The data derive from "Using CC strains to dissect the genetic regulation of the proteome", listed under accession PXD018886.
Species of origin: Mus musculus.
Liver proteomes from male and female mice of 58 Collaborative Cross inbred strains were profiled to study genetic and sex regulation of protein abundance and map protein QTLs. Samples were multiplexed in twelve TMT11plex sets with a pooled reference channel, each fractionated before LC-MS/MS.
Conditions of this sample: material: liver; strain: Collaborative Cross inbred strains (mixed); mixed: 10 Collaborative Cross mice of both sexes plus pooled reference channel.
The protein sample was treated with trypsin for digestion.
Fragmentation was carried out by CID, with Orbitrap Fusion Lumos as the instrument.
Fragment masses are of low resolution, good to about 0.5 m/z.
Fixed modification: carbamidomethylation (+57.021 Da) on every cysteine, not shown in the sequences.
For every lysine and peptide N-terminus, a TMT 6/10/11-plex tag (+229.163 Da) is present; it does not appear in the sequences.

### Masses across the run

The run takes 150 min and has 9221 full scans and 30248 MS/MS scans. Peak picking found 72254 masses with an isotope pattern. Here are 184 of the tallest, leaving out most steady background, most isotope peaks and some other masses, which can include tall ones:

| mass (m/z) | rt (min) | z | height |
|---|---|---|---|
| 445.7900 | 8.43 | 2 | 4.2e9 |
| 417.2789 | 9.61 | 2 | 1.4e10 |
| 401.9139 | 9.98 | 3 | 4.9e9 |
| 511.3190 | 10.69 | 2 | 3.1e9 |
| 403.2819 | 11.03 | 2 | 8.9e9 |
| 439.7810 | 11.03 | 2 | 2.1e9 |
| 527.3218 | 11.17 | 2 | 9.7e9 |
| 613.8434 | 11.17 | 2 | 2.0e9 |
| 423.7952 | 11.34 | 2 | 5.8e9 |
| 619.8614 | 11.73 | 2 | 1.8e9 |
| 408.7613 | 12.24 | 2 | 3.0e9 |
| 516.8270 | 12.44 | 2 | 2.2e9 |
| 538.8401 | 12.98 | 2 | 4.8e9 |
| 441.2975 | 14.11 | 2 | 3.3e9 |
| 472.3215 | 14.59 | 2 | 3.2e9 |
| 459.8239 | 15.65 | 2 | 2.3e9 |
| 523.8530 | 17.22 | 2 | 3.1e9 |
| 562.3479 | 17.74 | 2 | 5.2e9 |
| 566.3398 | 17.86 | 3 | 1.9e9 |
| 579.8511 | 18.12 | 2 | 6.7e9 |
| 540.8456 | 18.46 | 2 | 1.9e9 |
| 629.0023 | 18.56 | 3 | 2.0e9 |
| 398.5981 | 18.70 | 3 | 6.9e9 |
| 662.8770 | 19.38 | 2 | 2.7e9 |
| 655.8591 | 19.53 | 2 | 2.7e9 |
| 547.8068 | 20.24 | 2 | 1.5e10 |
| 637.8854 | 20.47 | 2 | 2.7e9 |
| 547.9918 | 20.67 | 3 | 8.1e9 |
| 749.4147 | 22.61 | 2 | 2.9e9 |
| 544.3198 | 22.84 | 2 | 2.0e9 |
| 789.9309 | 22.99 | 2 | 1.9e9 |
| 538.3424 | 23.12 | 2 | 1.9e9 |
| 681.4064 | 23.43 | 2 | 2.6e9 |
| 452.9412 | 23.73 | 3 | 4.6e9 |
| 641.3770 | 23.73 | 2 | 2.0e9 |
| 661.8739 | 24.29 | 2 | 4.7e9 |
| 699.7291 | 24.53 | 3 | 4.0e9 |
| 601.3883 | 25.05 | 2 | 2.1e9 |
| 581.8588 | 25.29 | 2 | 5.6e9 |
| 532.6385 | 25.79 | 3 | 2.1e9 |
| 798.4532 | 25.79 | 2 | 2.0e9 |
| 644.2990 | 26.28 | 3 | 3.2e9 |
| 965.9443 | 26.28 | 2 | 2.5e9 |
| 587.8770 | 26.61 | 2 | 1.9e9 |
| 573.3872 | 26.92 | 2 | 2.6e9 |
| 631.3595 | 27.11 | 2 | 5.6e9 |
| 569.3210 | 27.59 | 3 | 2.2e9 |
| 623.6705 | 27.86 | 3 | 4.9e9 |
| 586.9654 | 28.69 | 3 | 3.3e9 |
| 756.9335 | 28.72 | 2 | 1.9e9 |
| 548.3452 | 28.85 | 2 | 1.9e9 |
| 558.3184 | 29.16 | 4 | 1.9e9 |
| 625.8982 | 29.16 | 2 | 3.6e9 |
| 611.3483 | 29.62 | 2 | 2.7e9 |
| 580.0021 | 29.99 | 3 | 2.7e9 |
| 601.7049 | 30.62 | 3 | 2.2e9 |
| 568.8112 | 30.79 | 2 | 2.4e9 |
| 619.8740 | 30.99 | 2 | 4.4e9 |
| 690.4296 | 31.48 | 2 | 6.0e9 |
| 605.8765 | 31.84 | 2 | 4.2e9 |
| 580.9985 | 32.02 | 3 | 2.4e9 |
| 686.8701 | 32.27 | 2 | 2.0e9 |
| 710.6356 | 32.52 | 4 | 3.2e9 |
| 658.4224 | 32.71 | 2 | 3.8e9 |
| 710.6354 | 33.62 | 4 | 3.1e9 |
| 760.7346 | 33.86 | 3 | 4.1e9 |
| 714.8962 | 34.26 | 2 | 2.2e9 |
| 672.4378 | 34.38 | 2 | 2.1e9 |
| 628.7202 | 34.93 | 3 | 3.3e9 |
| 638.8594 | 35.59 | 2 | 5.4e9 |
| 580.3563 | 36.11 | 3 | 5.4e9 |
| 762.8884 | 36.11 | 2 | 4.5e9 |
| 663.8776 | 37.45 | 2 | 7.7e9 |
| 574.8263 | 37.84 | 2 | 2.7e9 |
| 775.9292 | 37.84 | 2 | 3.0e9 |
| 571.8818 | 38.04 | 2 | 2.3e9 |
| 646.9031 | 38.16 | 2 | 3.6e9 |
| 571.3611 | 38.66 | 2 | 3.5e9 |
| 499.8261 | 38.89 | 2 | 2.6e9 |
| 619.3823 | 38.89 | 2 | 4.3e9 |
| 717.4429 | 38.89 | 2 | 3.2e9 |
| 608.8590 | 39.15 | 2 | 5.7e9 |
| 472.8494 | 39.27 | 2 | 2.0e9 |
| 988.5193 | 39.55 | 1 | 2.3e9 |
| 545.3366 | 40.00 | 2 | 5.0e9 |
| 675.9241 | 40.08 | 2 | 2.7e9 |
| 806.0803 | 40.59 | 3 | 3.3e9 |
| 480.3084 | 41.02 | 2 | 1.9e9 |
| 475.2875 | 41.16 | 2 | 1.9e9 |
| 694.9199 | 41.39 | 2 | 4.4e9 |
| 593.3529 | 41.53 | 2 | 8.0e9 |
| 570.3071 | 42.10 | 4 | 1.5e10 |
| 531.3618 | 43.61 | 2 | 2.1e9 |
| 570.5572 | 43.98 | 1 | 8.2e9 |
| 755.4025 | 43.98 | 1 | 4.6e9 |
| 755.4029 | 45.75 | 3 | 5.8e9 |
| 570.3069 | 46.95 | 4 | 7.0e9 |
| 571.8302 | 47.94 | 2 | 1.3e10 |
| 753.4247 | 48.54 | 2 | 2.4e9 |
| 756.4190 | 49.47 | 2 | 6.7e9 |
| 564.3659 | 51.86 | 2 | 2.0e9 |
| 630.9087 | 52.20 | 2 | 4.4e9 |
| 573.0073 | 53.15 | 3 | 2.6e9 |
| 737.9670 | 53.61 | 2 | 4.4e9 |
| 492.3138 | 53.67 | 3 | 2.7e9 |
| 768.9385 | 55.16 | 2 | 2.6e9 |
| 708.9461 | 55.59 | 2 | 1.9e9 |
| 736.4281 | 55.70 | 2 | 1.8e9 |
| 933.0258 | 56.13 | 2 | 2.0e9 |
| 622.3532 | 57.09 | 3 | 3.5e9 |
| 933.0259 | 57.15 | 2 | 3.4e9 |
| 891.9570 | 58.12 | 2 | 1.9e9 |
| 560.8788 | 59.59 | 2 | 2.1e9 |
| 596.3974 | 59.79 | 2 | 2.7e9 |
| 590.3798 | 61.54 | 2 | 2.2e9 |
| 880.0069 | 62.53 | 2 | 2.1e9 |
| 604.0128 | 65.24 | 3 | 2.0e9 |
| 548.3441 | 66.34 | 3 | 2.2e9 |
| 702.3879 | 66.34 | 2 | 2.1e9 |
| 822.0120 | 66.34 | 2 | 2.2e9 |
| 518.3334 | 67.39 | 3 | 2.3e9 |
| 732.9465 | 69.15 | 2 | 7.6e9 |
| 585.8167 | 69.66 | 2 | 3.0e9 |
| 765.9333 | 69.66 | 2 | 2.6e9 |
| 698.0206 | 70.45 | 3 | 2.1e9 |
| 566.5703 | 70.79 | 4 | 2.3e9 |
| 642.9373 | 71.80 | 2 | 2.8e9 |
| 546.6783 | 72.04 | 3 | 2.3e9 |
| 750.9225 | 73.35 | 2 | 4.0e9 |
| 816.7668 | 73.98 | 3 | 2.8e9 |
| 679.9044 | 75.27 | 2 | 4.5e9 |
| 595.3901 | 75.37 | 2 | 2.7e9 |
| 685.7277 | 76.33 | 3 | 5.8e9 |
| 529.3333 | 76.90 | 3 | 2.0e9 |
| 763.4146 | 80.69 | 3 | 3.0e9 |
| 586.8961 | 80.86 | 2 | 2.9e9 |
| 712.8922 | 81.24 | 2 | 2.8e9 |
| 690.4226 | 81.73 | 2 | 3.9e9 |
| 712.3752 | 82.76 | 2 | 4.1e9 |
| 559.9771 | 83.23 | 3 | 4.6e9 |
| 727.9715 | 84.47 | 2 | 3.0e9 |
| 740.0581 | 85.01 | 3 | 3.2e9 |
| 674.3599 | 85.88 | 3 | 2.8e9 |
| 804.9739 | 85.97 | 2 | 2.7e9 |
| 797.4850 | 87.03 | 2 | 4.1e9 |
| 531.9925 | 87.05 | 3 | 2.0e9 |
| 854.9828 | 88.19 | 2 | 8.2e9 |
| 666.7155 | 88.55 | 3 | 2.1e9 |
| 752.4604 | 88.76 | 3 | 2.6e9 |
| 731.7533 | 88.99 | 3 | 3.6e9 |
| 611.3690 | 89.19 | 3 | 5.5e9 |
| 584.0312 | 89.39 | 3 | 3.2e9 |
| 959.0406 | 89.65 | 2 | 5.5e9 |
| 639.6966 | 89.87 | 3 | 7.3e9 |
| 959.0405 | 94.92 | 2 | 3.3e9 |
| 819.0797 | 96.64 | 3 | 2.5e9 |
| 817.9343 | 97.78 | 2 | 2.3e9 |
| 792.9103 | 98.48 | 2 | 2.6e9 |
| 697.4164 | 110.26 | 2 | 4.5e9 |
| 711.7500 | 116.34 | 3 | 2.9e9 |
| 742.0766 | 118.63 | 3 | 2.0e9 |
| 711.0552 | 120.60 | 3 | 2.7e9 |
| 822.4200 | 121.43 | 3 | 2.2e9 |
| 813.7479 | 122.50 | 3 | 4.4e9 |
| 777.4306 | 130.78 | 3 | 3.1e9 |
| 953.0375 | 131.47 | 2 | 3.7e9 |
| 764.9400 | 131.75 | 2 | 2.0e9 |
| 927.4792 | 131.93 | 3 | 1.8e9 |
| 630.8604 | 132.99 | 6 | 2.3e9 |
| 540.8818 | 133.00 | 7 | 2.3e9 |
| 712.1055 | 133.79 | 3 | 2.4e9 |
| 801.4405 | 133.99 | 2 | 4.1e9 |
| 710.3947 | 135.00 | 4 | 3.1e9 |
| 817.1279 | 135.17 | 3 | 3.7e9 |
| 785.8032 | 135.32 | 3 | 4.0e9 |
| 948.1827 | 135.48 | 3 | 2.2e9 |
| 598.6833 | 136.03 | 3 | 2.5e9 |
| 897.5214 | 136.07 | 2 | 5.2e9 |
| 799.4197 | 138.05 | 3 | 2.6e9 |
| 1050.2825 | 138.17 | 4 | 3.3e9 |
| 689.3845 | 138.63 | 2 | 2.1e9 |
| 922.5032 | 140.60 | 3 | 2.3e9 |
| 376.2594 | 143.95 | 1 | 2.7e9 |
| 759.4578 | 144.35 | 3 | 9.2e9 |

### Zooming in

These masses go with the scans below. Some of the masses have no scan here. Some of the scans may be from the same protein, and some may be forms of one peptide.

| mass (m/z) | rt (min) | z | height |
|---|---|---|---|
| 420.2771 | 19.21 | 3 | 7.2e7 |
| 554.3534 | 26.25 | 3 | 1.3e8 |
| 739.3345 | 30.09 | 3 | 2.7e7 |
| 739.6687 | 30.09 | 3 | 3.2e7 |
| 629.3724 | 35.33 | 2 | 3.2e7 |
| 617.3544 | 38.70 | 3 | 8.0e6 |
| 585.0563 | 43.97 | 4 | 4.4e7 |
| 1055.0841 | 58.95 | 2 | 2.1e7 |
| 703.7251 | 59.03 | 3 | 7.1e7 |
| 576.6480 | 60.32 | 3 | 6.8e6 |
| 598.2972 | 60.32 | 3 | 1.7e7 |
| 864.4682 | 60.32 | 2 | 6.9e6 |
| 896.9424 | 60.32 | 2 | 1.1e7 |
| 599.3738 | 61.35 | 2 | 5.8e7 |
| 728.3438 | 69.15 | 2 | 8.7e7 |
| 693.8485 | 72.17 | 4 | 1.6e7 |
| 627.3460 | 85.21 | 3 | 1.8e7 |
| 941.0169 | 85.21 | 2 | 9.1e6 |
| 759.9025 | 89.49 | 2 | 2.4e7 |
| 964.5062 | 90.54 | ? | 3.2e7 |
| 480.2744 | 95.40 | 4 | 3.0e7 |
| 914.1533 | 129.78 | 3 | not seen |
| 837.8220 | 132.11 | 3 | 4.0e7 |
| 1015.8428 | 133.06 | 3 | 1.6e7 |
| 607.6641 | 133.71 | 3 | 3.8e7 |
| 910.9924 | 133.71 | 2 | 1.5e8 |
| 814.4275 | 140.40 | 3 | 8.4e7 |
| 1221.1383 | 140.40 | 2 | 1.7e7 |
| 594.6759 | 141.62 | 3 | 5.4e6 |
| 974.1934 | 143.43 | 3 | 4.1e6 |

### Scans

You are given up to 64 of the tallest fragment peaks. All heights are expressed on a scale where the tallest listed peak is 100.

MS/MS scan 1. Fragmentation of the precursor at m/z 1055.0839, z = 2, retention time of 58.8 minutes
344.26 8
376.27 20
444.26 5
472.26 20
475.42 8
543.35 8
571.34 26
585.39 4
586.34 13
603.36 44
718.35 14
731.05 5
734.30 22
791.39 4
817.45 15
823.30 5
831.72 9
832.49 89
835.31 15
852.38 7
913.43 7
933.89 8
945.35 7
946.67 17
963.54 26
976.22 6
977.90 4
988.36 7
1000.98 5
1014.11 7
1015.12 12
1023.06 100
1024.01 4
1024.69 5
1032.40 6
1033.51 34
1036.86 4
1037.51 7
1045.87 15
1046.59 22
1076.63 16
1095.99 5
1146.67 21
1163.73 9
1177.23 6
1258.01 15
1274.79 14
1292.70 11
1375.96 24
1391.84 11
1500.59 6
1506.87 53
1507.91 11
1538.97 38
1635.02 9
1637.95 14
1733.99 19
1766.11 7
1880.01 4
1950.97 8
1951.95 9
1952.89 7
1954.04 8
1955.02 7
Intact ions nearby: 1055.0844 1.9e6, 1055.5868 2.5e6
Identified fragments: 344.26 -> b1+, 376.27 -> y1+, 444.26 -> a2+, 472.26 -> b2+, 475.42 -> y2+, 543.35 -> a3+, 571.34 -> b3+, 585.39 -> y3-H2O+, 586.34 -> y3-NH3+, 603.36 -> y3+, 718.35 -> y4+, 734.30 -> b4+, 817.45 -> y5+ or b5-H2O+, 835.31 -> b5+, 945.35 -> b6-H2O+, 946.67 -> y6+, 963.54 -> b6+, 1033.51 -> y7+, 1045.87 -> parent-H2O++, 1076.63 -> b7+, 1146.67 -> y8+, 1163.73 -> b8+, 1274.79 -> y9+, 1292.70 -> b9+, 1375.96 -> y10+, 1391.84 -> b10+, 1506.87 -> b11+, 1507.91 -> b11+ isotope, 1538.97 -> y11+, 1635.02 -> b12+, 1637.95 -> y12+, 1733.99 -> b13+, 1766.11 -> y13+
Shortlist:
1. NQVYTQLSEVDQVK (secure)

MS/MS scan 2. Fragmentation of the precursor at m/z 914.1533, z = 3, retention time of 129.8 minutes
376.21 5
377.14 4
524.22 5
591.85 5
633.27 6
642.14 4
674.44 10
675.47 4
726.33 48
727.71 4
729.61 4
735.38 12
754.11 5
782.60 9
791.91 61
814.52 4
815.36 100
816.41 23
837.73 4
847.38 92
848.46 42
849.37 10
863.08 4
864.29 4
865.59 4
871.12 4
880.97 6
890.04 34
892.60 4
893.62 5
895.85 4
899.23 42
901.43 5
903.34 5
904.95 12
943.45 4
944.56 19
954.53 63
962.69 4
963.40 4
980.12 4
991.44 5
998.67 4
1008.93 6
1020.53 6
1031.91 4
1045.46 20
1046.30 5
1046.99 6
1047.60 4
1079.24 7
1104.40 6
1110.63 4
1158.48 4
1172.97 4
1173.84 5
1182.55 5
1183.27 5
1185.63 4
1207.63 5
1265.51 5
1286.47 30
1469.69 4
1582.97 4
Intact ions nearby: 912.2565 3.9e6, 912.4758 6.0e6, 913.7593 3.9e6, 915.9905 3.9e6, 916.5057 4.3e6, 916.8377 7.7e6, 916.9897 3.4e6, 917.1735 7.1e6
Identified fragments: 376.21 -> y1+, 591.85 -> b10++, 633.27 -> b11-H2O++, 726.33 -> b12-H2O++, 729.61 -> y10++, 735.38 -> b12++, 782.60 -> b13-H2O++, 791.91 -> b13++, 815.36 -> y5+, 816.41 -> y5+ isotope, 890.04 -> b15-H2O++, 899.23 -> b15++, 944.56 -> y6+, 954.53 -> b16-H2O++, 963.40 -> b16++, 1045.46 -> y7+, 1046.30 -> y7+ isotope, 1158.48 -> y8+, 1182.55 -> b10+, 1265.51 -> b11-H2O+, 1469.69 -> b12+
Shortlist:
1. APPEGDSDLATWLLTEPDVQK (probable)

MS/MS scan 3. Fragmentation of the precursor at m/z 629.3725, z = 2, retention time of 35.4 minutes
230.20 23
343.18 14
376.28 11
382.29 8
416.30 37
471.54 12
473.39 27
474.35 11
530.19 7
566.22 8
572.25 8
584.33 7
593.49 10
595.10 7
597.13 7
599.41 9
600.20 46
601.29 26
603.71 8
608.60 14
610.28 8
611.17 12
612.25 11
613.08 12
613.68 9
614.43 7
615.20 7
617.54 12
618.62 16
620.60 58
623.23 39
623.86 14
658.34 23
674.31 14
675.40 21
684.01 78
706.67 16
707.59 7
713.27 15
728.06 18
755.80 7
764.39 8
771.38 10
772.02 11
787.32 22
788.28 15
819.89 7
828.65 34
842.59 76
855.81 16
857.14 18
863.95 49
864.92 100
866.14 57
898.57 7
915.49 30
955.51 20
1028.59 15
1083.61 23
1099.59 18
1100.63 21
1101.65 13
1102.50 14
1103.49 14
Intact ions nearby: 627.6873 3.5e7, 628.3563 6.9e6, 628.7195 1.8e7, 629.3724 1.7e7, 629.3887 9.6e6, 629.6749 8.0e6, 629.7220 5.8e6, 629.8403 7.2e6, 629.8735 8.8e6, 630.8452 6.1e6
Identified fragments: 343.18 -> b1+, 416.30 -> y3+, 572.25 -> a3+, 600.20 -> b3+, 620.60 -> parent-H2O++, 658.34 -> y5+, 713.27 -> b4+, 787.32 -> y6+, 842.59 -> b5+, 898.57 -> y7-NH3+, 915.49 -> y7+, 955.51 -> b6+, 1083.61 -> b7+
Shortlist:
1. LQELELQR (secure)

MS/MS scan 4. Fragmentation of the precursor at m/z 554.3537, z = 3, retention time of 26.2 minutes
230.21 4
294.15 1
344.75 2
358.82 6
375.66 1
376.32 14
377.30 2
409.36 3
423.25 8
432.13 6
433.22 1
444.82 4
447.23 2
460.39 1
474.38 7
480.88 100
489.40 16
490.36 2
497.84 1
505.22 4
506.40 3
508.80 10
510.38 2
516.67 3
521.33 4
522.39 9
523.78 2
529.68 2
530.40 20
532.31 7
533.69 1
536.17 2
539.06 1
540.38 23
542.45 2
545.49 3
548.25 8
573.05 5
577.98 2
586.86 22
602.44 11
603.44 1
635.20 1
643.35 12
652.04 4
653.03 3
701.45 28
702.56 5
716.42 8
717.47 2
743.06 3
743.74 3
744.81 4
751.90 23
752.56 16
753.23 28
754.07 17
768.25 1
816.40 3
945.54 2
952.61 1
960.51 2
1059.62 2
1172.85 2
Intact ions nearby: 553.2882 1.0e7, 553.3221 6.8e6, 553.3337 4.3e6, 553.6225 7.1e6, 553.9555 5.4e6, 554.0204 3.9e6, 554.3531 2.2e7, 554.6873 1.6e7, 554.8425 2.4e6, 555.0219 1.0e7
Identified fragments: 358.82 -> b2++, 376.32 -> y1+, 377.30 -> y1+ isotope, 423.25 -> b3++, 480.88 -> b4++, 489.40 -> y2+, 490.36 -> y2+ isotope, 521.33 -> b5-H2O++, 530.40 -> b5++, 577.98 -> b6-H2O++, 586.86 -> b6++, 602.44 -> y3+, 603.44 -> y3+ isotope, 643.35 -> b7++, 701.45 -> y4+, 702.56 -> y4+ isotope, 716.42 -> b2+, 717.47 -> b2+ isotope, 816.40 -> y5+, 945.54 -> y6+, 960.51 -> b4+, 1059.62 -> b5+
Shortlist:
1. KEEDVIIK (secure)

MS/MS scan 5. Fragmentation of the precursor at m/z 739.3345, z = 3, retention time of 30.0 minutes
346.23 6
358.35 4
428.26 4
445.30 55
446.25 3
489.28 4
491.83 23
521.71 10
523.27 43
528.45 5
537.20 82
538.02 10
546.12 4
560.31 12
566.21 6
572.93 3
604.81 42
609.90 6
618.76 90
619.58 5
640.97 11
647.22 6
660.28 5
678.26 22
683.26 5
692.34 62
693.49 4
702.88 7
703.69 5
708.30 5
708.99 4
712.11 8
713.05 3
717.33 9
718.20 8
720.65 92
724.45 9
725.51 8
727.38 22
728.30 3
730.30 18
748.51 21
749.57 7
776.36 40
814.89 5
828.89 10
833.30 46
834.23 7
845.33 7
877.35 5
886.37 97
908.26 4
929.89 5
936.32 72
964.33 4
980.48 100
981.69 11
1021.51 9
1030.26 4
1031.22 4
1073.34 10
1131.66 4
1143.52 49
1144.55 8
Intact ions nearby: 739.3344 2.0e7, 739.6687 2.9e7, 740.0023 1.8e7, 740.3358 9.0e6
Identified fragments: 346.23 -> y3+, 358.35 -> b1+, 428.26 -> y4-NH3+, 445.30 -> y4+, 446.25 -> y4+ isotope, 489.28 -> b2+, 537.20 -> b7++, 560.31 -> y5+, 618.76 -> b8++, 640.97 -> y10++, 647.22 -> b4+, 692.34 -> b9++, 720.65 -> y11++ or y6+, 776.36 -> b5+, 828.89 -> b11++, 833.30 -> y7+, 834.23 -> y7+ isotope, 886.37 -> b12++, 929.89 -> y15++, 936.32 -> b6+ or b13++, 964.33 -> b14++, 980.48 -> y8+, 1021.51 -> b15++, 1073.34 -> b7+, 1143.52 -> y9+, 1144.55 -> y9+ isotope
Shortlist:
1. QMGTECHYFICDVGNR (secure)

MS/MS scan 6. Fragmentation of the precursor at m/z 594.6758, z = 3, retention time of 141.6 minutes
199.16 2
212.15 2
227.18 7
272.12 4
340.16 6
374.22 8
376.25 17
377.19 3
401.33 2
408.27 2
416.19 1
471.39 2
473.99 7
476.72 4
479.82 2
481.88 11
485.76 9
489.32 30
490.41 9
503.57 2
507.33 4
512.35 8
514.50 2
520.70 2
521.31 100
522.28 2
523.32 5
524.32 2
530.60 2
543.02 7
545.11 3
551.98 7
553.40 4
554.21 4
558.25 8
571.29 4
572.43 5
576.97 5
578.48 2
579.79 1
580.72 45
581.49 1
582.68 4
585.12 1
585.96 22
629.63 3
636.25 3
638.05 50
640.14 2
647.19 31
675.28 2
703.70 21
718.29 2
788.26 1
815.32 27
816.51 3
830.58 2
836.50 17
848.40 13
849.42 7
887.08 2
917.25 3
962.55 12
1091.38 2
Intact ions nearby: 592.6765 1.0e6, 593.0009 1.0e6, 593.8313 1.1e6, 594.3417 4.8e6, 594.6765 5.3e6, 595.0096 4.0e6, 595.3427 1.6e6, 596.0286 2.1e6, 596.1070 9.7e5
Identified fragments: no ion series assigned
Shortlist: none found

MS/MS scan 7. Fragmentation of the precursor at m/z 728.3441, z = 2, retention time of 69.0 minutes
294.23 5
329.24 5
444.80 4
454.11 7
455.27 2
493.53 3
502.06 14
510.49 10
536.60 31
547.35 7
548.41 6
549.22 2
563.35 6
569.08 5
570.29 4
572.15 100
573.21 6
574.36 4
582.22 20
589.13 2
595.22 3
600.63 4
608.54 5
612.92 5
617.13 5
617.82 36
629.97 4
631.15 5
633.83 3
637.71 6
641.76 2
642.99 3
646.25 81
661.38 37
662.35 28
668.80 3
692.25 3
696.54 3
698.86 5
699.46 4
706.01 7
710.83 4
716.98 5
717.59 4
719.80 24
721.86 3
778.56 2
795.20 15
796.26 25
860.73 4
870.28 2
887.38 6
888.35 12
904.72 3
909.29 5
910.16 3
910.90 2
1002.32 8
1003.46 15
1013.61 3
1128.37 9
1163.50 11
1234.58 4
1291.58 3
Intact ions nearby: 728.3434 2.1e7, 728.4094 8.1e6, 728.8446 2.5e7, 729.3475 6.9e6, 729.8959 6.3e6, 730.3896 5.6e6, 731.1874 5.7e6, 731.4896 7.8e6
Identified fragments: 294.23 -> y3+, 329.24 -> b1+, 454.11 -> y4+, 455.27 -> y4+ isotope, 547.35 -> b3+, 569.08 -> y5+, 661.38 -> b4+, 795.20 -> y7+, 887.38 -> b6+, 909.29 -> y8+, 1002.32 -> b7+
Shortlist:
1. VFANPEDCAGF (favoured)

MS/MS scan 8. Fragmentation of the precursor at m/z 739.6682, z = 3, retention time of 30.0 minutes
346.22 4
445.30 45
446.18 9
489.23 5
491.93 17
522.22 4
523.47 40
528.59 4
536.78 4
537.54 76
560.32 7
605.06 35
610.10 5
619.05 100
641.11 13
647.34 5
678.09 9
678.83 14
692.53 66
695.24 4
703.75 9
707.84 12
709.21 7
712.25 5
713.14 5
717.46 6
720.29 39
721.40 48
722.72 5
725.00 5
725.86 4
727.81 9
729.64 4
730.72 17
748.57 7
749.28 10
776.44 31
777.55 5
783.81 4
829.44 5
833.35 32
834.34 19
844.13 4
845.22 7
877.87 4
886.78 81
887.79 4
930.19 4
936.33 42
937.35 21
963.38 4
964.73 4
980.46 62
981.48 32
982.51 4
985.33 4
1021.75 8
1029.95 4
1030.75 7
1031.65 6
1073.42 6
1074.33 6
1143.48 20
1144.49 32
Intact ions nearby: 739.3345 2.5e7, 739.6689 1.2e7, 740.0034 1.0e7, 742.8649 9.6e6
Identified fragments: 346.22 -> y3+, 445.30 -> y4+, 446.18 -> y4+ isotope, 489.23 -> b2+, 537.54 -> b7++, 560.32 -> y5+, 619.05 -> b8++, 641.11 -> y10++, 647.34 -> b4+, 692.53 -> b9++, 720.29 -> y6+, 749.28 -> b10++, 776.44 -> b5+, 777.55 -> b5+ isotope, 833.35 -> y7+, 834.34 -> y7+ isotope, 886.78 -> b12++, 936.33 -> b6+ or b13++, 963.38 -> y8-NH3+, 980.46 -> y8+, 981.48 -> y8+ isotope, 1073.42 -> b7+, 1143.48 -> y9+
Shortlist:
1. QMGTECHYFICDVGNR isolated at M+1 (secure)

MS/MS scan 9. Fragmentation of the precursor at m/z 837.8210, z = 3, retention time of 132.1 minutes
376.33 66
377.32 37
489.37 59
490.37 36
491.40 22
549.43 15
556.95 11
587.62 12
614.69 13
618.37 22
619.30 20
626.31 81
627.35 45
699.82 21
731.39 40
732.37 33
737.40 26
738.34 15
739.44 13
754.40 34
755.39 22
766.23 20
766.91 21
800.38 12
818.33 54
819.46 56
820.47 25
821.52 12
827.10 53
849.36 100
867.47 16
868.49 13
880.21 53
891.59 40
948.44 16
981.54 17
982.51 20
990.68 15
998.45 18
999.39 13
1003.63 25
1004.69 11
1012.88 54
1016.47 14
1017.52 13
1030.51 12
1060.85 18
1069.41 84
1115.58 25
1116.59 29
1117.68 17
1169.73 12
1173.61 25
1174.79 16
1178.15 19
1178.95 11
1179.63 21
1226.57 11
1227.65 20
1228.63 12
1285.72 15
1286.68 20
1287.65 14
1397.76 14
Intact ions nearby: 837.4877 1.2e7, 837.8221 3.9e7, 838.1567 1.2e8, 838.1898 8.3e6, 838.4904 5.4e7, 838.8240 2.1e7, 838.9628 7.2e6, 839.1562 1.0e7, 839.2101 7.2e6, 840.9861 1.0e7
Identified fragments: 376.33 -> y1+, 489.37 -> y2+, 556.95 -> y7++, 618.37 -> b3+, 626.31 -> y3+, 731.39 -> b4+, 737.40 -> y4-NH3+, 738.34 -> y4-NH3+ isotope, 754.40 -> y4+, 766.23 -> b12++, 800.38 -> b5-H2O+, 818.33 -> b5+, 867.47 -> y5+, 981.54 -> y6+, 998.45 -> b7-H2O+, 999.39 -> b7-H2O+ isotope, 1016.47 -> b7+, 1115.58 -> b8+, 1226.57 -> y8+, 1285.72 -> b10+
Shortlist:
1. FLQISPTVGINMNLQHLK (secure)

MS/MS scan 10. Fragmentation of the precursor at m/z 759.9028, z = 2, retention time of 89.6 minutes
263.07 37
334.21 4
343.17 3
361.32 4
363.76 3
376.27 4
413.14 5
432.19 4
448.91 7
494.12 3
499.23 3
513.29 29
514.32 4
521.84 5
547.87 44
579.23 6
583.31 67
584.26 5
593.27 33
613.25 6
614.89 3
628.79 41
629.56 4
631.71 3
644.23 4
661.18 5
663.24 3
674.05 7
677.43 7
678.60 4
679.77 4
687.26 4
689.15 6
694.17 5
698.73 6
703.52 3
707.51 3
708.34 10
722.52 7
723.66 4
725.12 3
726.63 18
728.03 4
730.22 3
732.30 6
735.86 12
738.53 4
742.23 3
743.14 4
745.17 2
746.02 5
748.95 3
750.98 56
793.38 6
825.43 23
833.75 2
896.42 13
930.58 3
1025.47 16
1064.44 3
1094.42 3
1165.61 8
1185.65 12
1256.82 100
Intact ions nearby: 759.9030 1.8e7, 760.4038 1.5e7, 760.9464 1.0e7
Identified fragments: 263.07 -> y2+, 334.21 -> y3+, 494.12 -> y4+, 513.29 -> b7++, 593.27 -> b8++, 613.25 -> b3+, 628.79 -> b9++, 694.17 -> y6+, 708.34 -> b4-H2O+, 726.63 -> b4+, 750.98 -> parent-H2O++, 793.38 -> y7+, 825.43 -> b5+, 896.42 -> b6+, 1025.47 -> b7+, 1185.65 -> b8+, 1256.82 -> b9+
Shortlist:
1. FHVIVAECAPF (secure)

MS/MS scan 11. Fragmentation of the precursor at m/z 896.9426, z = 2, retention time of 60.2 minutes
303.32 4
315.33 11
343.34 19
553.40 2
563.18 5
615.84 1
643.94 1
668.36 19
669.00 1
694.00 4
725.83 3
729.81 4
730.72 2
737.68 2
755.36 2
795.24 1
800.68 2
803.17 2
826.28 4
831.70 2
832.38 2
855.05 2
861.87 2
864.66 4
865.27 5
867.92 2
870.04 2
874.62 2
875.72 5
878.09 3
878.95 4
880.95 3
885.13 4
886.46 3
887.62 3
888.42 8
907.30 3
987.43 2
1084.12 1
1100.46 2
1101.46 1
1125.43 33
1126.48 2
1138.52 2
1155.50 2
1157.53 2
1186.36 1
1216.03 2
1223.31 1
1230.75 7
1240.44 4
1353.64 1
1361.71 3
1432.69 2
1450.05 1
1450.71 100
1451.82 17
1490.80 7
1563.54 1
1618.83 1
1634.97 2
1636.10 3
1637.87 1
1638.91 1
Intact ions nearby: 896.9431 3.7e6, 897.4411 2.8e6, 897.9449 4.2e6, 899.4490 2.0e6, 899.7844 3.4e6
Identified fragments: 303.32 -> y2+, 315.33 -> a1+, 343.34 -> b1+, 553.40 -> b3+, 563.18 -> y4+, 668.36 -> b4+, 725.83 -> y12++, 886.46 -> b6+, 907.30 -> y7+, 987.43 -> b7+, 1125.43 -> y9+, 1126.48 -> y9+ isotope, 1230.75 -> b9+, 1240.44 -> y10+, 1361.71 -> b10+, 1450.71 -> y12+, 1451.82 -> y12+ isotope, 1490.80 -> b11+
Shortlist:
1. IPIDSMTNEMEQR (secure)

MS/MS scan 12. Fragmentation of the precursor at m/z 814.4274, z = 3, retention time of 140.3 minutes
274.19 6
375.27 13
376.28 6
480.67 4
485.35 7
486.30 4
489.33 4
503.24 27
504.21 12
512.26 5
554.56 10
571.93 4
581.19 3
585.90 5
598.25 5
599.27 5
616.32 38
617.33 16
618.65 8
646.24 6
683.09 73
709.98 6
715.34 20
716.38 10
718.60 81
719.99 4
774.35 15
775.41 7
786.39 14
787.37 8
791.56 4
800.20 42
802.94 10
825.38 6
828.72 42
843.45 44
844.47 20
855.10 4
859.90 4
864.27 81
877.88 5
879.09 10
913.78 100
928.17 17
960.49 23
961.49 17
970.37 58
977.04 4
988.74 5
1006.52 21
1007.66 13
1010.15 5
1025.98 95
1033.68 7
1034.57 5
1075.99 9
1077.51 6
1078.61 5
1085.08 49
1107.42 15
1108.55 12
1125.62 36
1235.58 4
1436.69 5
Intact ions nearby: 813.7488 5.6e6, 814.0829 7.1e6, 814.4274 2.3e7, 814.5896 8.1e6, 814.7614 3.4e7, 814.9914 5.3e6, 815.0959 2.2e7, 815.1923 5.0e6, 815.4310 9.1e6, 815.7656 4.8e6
Identified fragments: 274.19 -> y2+, 375.27 -> y3+, 503.24 -> y4+, 504.21 -> y4+ isotope, 598.25 -> y5-H2O+, 616.32 -> y5+, 617.33 -> y5+ isotope, 646.24 -> b4+, 683.09 -> b9++, 715.34 -> y6+, 716.38 -> y6+ isotope, 718.60 -> b10++, 774.35 -> b5+, 775.41 -> b5+ isotope, 786.39 -> y7+, 787.37 -> y7+ isotope, 800.20 -> b11++, 828.72 -> b12++, 843.45 -> y8+, 844.47 -> y8+ isotope, 864.27 -> b13++, 913.78 -> b14++, 960.49 -> b6+, 961.49 -> b6+ isotope, 970.37 -> b15++, 1006.52 -> y9+, 1007.66 -> y9+ isotope, 1075.99 -> b17-H2O++ or b17-NH3++, 1077.51 -> y10+, 1078.61 -> y10+ isotope, 1107.42 -> b7+, 1108.55 -> b7+ isotope, 1235.58 -> b8+
Shortlist:
1. TSDIQWFQEAYGAVIQTVR (secure)

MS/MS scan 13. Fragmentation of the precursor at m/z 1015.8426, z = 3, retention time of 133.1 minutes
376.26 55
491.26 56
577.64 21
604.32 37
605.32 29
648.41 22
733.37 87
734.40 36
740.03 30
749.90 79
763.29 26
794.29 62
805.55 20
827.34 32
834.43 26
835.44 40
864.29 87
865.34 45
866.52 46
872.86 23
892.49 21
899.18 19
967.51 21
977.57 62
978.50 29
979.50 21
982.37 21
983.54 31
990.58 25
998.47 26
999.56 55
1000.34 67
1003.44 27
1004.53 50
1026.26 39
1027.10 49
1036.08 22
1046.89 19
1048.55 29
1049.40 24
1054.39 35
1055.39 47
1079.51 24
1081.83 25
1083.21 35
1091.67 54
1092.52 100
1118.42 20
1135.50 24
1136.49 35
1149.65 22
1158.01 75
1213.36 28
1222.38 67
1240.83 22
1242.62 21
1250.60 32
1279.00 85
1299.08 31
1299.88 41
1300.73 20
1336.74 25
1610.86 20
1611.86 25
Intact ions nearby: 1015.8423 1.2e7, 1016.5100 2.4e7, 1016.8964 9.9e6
Identified fragments: 376.26 -> y1+, 491.26 -> y2+, 604.32 -> y3+, 648.41 -> b4+, 733.37 -> y4+, 734.40 -> y4+ isotope, 763.29 -> b5+, 834.43 -> b6+, 864.29 -> y5+, 865.34 -> y5+ isotope, 899.18 -> b15++, 977.57 -> y6+, 978.50 -> y6+ isotope, 990.58 -> b17-H2O++, 999.56 -> b17++, 1048.55 -> y7+, 1049.40 -> y7+ isotope, 1054.39 -> b8+, 1091.67 -> b19++, 1135.50 -> y8+, 1610.86 -> b13+, 1611.86 -> b13+ isotope
Shortlist:
1. SFLADAGYGEQELDANSALMELDK (secure)

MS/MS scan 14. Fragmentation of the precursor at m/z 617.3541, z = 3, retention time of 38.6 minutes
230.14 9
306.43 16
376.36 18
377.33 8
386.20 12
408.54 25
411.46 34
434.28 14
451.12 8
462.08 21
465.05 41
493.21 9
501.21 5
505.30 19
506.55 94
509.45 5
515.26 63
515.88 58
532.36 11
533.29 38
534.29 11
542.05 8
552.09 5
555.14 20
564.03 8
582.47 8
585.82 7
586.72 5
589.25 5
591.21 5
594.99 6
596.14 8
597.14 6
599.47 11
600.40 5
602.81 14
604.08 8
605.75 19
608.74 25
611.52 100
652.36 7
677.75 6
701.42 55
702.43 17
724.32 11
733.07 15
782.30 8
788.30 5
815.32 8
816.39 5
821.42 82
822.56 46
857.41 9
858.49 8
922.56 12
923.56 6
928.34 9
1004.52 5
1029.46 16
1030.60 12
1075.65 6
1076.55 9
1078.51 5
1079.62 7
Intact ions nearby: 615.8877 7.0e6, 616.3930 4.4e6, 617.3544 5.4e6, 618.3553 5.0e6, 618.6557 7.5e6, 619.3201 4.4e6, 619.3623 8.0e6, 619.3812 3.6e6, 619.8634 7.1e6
Identified fragments: 306.43 -> y5++, 386.20 -> y3+, 408.54 -> b5++, 411.46 -> y7++, 462.08 -> y8++, 465.05 -> b6++, 506.55 -> b7-H2O++, 509.45 -> y9-H2O++, 515.26 -> b7++, 564.03 -> b8++, 652.36 -> b4+, 724.32 -> y6+, 733.07 -> b11++, 815.32 -> b5+, 816.39 -> b5+ isotope, 821.42 -> y7+, 822.56 -> y7+ isotope, 922.56 -> y8+, 923.56 -> y8+ isotope, 1029.46 -> b7+, 1030.60 -> b7+ isotope
Shortlist:
1. HTIAYLTPLPQPNR (secure)

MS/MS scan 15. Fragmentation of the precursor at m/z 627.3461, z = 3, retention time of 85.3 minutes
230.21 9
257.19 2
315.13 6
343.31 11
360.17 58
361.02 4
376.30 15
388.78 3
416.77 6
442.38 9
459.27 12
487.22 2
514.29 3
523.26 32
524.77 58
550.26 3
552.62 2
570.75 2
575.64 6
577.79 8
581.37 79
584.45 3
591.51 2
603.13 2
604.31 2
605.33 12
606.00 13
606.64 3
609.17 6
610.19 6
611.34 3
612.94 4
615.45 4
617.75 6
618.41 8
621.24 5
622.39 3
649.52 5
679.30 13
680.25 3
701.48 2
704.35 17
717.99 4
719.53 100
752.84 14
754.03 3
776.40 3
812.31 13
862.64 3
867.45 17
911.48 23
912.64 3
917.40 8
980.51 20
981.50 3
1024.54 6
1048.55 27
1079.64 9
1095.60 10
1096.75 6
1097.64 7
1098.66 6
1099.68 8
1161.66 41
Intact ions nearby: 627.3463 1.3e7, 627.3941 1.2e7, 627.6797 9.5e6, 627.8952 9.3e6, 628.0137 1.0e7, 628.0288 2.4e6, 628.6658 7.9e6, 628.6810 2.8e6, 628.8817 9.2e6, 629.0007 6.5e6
Identified fragments: 360.17 -> y4++, 376.30 -> y1+, 459.27 -> b6++, 523.26 -> y2+, 524.77 -> b7++, 581.37 -> b8++, 679.30 -> b10++, 701.48 -> y4-H2O+, 717.99 -> y10++, 719.53 -> y4+, 752.84 -> b11++, 917.40 -> b6+, 1048.55 -> b7+, 1161.66 -> b8+
Shortlist:
1. SEVQDEMLPVFK (secure)

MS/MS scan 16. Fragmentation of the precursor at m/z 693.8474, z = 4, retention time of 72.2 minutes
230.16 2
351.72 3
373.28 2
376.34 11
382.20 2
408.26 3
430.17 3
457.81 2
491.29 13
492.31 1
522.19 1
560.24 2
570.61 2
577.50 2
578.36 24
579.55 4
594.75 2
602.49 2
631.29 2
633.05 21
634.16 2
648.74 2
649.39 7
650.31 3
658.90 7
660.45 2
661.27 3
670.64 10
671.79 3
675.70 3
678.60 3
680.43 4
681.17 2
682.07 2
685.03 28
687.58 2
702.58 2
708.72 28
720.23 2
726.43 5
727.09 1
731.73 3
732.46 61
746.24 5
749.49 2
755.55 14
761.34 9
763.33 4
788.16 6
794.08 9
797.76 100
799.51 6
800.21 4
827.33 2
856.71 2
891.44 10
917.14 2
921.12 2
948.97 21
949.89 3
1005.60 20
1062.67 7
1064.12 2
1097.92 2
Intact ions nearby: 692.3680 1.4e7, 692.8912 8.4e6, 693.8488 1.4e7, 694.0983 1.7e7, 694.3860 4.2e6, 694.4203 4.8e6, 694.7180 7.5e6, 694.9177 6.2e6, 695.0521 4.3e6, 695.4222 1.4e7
Identified fragments: 351.72 -> b4++, 376.34 -> y1+, 382.20 -> y5++, 408.26 -> b5++, 491.29 -> y2+, 492.31 -> y2+ isotope, 578.36 -> y3+, 579.55 -> y3+ isotope, 602.49 -> b8++, 633.05 -> b15+++, 649.39 -> y4+, 650.31 -> y4+ isotope, 658.90 -> b9++, 670.64 -> b16+++, 708.72 -> b17+++, 732.46 -> b18+++, 761.34 -> b19+++, 763.33 -> y5+, 891.44 -> b14++, 948.97 -> b15++, 1005.60 -> b16++
Shortlist:
1. GYHDIVECLAEHGADLNASDK (secure)

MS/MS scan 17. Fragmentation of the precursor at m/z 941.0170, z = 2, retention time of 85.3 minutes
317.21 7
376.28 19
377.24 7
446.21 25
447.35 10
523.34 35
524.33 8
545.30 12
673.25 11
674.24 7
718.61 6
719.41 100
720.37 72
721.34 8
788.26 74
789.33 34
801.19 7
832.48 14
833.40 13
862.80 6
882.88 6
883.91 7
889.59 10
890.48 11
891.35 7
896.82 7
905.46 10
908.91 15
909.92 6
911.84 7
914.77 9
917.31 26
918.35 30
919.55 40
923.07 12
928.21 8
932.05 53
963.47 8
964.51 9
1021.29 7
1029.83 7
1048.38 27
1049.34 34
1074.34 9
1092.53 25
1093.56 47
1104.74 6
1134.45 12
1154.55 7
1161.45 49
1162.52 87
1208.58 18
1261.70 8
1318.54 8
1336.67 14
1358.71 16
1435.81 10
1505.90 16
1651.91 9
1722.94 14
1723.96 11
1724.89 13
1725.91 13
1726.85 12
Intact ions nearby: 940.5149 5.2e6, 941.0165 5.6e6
Against scan 15, the neutral mass is about 1.00 Da heavier. The peaks in common include that scan's y1+, y2+ and y4+.
Identified fragments: 317.21 -> b1+, 376.28 -> y1+, 446.21 -> b2+, 447.35 -> b2+ isotope, 523.34 -> y2+, 524.33 -> y2+ isotope, 545.30 -> b3+, 718.61 -> y10++, 719.41 -> y4+, 832.48 -> y5+, 918.35 -> b6+, 932.05 -> parent-H2O++, 963.47 -> y6+, 1049.34 -> b7+, 1092.53 -> y7+, 1162.52 -> b8+, 1318.54 -> y9-H2O+, 1336.67 -> y9+, 1358.71 -> b10+, 1435.81 -> y10+
Shortlist:
1. SEVQ[Deamidated]DEMLPVFK (uncertain)
2. SEVQDEMLPVFK isolated at M+1 (outside chance)

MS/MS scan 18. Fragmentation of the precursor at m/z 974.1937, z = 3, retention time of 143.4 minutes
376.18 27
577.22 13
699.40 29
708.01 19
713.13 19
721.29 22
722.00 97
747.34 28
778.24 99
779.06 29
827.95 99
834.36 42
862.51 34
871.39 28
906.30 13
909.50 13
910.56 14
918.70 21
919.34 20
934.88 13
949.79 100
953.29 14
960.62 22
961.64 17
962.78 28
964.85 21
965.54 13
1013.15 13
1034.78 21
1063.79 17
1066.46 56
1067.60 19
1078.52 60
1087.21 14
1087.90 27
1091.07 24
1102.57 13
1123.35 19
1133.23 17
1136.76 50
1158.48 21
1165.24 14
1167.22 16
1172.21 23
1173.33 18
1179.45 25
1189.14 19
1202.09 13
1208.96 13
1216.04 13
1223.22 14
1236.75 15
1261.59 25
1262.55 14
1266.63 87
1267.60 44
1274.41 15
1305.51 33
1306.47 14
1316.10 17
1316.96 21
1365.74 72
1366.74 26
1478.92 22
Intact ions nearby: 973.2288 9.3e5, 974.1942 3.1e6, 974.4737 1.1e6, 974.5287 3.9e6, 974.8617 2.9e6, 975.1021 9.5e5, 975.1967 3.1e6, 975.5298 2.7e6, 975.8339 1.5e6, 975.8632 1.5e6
Identified fragments: 577.22 -> y5+, 722.00 -> b11++, 747.34 -> y7+, 778.24 -> b12++, 827.95 -> b13++, 834.36 -> y8+, 862.51 -> b14-H2O++, 871.39 -> b14++, 906.30 -> b6+, 965.54 -> y9+, 1066.46 -> y10+, 1067.60 -> y10+ isotope, 1078.52 -> b8+, 1179.45 -> y11+ or y22-H2O++, 1223.22 -> b21++, 1266.63 -> y12+, 1267.60 -> y12+ isotope, 1305.51 -> b10+, 1306.47 -> b10+ isotope, 1316.96 -> b23++, 1365.74 -> y13+, 1366.74 -> y13+ isotope
Shortlist:
1. LTTPTYGDLNHLVSLTMSGITTSLR (secure)

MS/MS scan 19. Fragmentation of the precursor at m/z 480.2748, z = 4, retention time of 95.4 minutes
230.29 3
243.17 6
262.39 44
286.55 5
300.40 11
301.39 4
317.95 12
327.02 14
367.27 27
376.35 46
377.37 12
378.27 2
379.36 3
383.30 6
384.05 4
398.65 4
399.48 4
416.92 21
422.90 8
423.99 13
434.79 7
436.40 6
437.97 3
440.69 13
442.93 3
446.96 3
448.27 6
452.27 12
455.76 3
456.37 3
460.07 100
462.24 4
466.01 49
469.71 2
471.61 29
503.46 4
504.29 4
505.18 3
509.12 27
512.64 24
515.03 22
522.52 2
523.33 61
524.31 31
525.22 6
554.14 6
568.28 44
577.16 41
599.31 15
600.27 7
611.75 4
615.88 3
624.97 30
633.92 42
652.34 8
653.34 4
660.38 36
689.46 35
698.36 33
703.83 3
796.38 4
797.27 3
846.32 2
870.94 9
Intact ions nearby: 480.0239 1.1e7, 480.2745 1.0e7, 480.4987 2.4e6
Identified fragments: no ion series assigned
Shortlist: no peptide assigned

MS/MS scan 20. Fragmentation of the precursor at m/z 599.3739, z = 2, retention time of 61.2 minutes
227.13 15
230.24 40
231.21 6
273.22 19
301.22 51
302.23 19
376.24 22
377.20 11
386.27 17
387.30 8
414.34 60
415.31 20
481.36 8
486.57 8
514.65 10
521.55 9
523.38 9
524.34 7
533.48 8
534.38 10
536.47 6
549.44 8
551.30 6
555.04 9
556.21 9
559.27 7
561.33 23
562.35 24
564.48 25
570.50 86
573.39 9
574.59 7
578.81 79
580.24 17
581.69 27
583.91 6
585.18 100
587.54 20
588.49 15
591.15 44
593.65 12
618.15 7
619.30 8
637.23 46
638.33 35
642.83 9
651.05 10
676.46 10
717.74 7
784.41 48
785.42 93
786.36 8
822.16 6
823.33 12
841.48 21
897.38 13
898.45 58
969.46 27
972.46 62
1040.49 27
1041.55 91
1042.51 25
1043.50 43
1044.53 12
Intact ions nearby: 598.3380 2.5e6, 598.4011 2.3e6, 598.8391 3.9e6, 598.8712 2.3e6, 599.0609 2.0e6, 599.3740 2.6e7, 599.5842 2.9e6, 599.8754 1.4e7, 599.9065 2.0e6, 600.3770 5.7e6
Identified fragments: 273.22 -> a1+, 301.22 -> b1+, 376.24 -> y1+, 386.27 -> a2+, 414.34 -> b2+, 415.31 -> b2+ isotope, 523.38 -> y2+, 533.48 -> a3+, 561.33 -> b3+, 562.35 -> y3-H2O+, 580.24 -> y3+, 591.15 -> parent-NH3++, 637.23 -> y4+, 784.41 -> y5+, 897.38 -> y6+
Shortlist:
1. AIFGGFK (secure)

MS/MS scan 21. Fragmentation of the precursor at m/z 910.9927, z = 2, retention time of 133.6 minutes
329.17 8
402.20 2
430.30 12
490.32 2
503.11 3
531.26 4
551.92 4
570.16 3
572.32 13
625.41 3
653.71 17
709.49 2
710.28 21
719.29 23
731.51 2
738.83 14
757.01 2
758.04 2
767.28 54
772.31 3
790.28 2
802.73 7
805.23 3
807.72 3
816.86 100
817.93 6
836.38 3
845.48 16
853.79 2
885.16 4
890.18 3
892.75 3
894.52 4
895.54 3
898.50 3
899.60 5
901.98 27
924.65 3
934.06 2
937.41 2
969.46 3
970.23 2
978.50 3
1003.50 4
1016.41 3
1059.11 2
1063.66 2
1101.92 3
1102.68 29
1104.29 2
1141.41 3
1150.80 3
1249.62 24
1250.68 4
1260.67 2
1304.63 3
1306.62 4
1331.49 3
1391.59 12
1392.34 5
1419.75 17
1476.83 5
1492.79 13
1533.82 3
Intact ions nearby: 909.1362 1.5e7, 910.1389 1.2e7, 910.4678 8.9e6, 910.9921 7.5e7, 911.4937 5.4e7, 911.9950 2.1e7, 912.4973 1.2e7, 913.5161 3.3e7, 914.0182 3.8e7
Identified fragments: 329.17 -> b1+, 430.30 -> b2+, 572.32 -> y7+, 719.29 -> y8+, 772.31 -> b6+, 901.98 -> parent-H2O++, 1003.50 -> b8+, 1102.68 -> b9+, 1249.62 -> b10+, 1250.68 -> b10+ isotope, 1306.62 -> b11+, 1391.59 -> y15+, 1419.75 -> b12+, 1476.83 -> b13+, 1492.79 -> y16+, 1533.82 -> b14+
Shortlist:
1. VTPGSTCAVFGLGGVGL (secure)

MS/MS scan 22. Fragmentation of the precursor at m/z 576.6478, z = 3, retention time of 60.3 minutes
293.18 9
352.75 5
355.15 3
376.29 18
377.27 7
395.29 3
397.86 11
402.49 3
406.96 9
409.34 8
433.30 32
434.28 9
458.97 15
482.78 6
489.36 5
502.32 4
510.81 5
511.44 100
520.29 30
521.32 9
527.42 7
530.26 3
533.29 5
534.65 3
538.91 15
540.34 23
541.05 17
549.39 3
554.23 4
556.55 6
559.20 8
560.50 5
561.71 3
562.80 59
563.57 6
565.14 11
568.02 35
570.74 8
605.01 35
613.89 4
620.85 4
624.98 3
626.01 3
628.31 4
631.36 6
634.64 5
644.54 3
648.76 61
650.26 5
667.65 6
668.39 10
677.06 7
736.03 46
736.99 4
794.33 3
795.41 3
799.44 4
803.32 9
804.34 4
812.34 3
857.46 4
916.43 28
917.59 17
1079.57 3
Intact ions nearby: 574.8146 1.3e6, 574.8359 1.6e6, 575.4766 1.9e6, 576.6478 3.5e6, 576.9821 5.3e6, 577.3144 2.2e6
Identified fragments: 376.29 -> y1+, 397.86 -> y5-H2O++, 406.96 -> y5++, 433.30 -> y2+, 434.28 -> y2+ isotope, 458.97 -> b6++, 502.32 -> y3-H2O+, 520.29 -> y3+, 521.32 -> y3+ isotope, 540.34 -> b7++, 605.01 -> b8++, 631.36 -> y4-H2O+, 648.76 -> b9++, 803.32 -> b5+, 804.34 -> b5+ isotope, 812.34 -> y5+, 916.43 -> b6+, 917.59 -> b6+ isotope, 1079.57 -> b7+
Shortlist:
1. MVEVDIYESGK (secure)

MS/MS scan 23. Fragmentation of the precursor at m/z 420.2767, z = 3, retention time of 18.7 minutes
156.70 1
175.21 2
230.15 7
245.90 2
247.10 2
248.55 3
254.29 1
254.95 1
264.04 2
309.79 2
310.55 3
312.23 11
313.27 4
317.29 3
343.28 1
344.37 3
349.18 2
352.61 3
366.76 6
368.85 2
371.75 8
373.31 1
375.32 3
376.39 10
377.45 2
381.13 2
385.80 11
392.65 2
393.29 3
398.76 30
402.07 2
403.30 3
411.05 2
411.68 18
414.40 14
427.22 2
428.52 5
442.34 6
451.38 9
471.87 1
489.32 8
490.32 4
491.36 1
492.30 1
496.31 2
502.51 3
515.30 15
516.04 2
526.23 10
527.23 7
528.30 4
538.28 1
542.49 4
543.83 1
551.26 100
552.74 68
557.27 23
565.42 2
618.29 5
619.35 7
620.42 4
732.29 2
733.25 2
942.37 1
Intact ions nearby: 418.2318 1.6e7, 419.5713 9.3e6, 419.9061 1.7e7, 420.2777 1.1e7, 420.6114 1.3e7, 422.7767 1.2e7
Identified fragments: 366.76 -> y4++, 376.39 -> y1+, 377.45 -> y1+ isotope, 385.80 -> b5++, 442.34 -> b6++, 489.32 -> y2+
Shortlist:
1. ALLENIK (outside chance)
2. ALLENLK (outside chance)
3. AILENIK (outside chance)
4. SPLLSRK (outside chance)

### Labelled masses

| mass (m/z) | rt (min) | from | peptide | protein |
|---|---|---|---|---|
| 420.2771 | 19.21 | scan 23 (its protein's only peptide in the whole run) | ALLENIK (only a guess) | Morc1 (or a close relative), if the peptide is right (rests on one peptide) |
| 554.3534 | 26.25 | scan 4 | KEEDVIIK | Slc22a26 |
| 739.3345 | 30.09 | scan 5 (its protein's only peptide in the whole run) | QMGTECHYFICDVGNR | Dhrs3 (rests on one peptide) |
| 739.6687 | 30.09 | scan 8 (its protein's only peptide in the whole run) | QMGTECHYFICDVGNR isolated at M+1 | Dhrs3 (rests on one peptide) |
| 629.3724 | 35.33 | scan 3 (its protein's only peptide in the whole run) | LQELELQR | Akap17a (rests on one peptide) |
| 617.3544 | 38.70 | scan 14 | HTIAYLTPLPQPNR | Mgst1 |
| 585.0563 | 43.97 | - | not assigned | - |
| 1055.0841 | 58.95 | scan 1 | NQVYTQLSEVDQVK | Mia2 |
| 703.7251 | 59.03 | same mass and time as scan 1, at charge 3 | NQVYTQLSEVDQVK | Mia2 |
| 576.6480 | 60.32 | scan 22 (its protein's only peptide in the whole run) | MVEVDIYESGK | Cdkal1 (rests on one peptide) |
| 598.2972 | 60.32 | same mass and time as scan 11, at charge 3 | IPIDSMTNEMEQR | Ints7 |
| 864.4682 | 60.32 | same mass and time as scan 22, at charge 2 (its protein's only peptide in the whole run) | MVEVDIYESGK | Cdkal1 (rests on one peptide) |
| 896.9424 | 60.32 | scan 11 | IPIDSMTNEMEQR | Ints7 |
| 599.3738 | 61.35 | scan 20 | AIFGGFK | Adh1 |
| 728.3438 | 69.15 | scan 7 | VFANPEDCAGF (uncertain) | Mgst1, if the peptide is right |
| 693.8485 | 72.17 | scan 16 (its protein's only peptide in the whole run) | GYHDIVECLAEHGADLNASDK | Dapk1 (rests on one peptide) |
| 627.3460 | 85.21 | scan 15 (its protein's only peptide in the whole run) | SEVQDEMLPVFK | Heatr1 (rests on one peptide) |
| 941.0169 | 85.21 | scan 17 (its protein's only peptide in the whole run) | SEVQ[Deamidated]DEMLPVFK (uncertain) | Heatr1 (rests on one peptide) |
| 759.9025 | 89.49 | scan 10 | FHVIVAECAPF | Eif2b2 |
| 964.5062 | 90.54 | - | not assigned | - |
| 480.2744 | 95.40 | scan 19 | not assigned | - |
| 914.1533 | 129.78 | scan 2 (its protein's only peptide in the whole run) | APPEGDSDLATWLLTEPDVQK | Nbeal2 (rests on one peptide) |
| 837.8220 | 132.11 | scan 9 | FLQISPTVGINMNLQHLK | Slc22a26 |
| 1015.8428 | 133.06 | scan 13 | SFLADAGYGEQELDANSALMELDK | Ints7 |
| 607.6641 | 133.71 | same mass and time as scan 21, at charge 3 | VTPGSTCAVFGLGGVGL | Adh1 |
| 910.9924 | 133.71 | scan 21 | VTPGSTCAVFGLGGVGL | Adh1 |
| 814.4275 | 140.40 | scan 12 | TSDIQWFQEAYGAVIQTVR | Pmvk |
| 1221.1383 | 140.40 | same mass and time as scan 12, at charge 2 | TSDIQWFQEAYGAVIQTVR | Pmvk |
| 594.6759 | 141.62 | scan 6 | not assigned | - |
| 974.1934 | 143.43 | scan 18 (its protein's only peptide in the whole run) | LTTPTYGDLNHLVSLTMSGITTSLR | Tubb1 (rests on one peptide) |

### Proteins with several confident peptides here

- Scans 4 and 9: 2 peptides of Solute carrier family 22 (organic cation transporter), member 26 (Slc22a26, Q91WJ2). These scans cover residues 358-375 and 541-548 of its 552 residues.
- Scans 11 and 13: 2 peptides of Integrator complex subunit 7 (Ints7, Q7TQK1). These scans cover residues 8-31 and 868-880 of its 966 residues.
- Scans 20 and 21: 2 peptides of Alcohol dehydrogenase 1 (Adh1, P00329). These scans cover residues 190-206 and 318-324 of its 375 residues.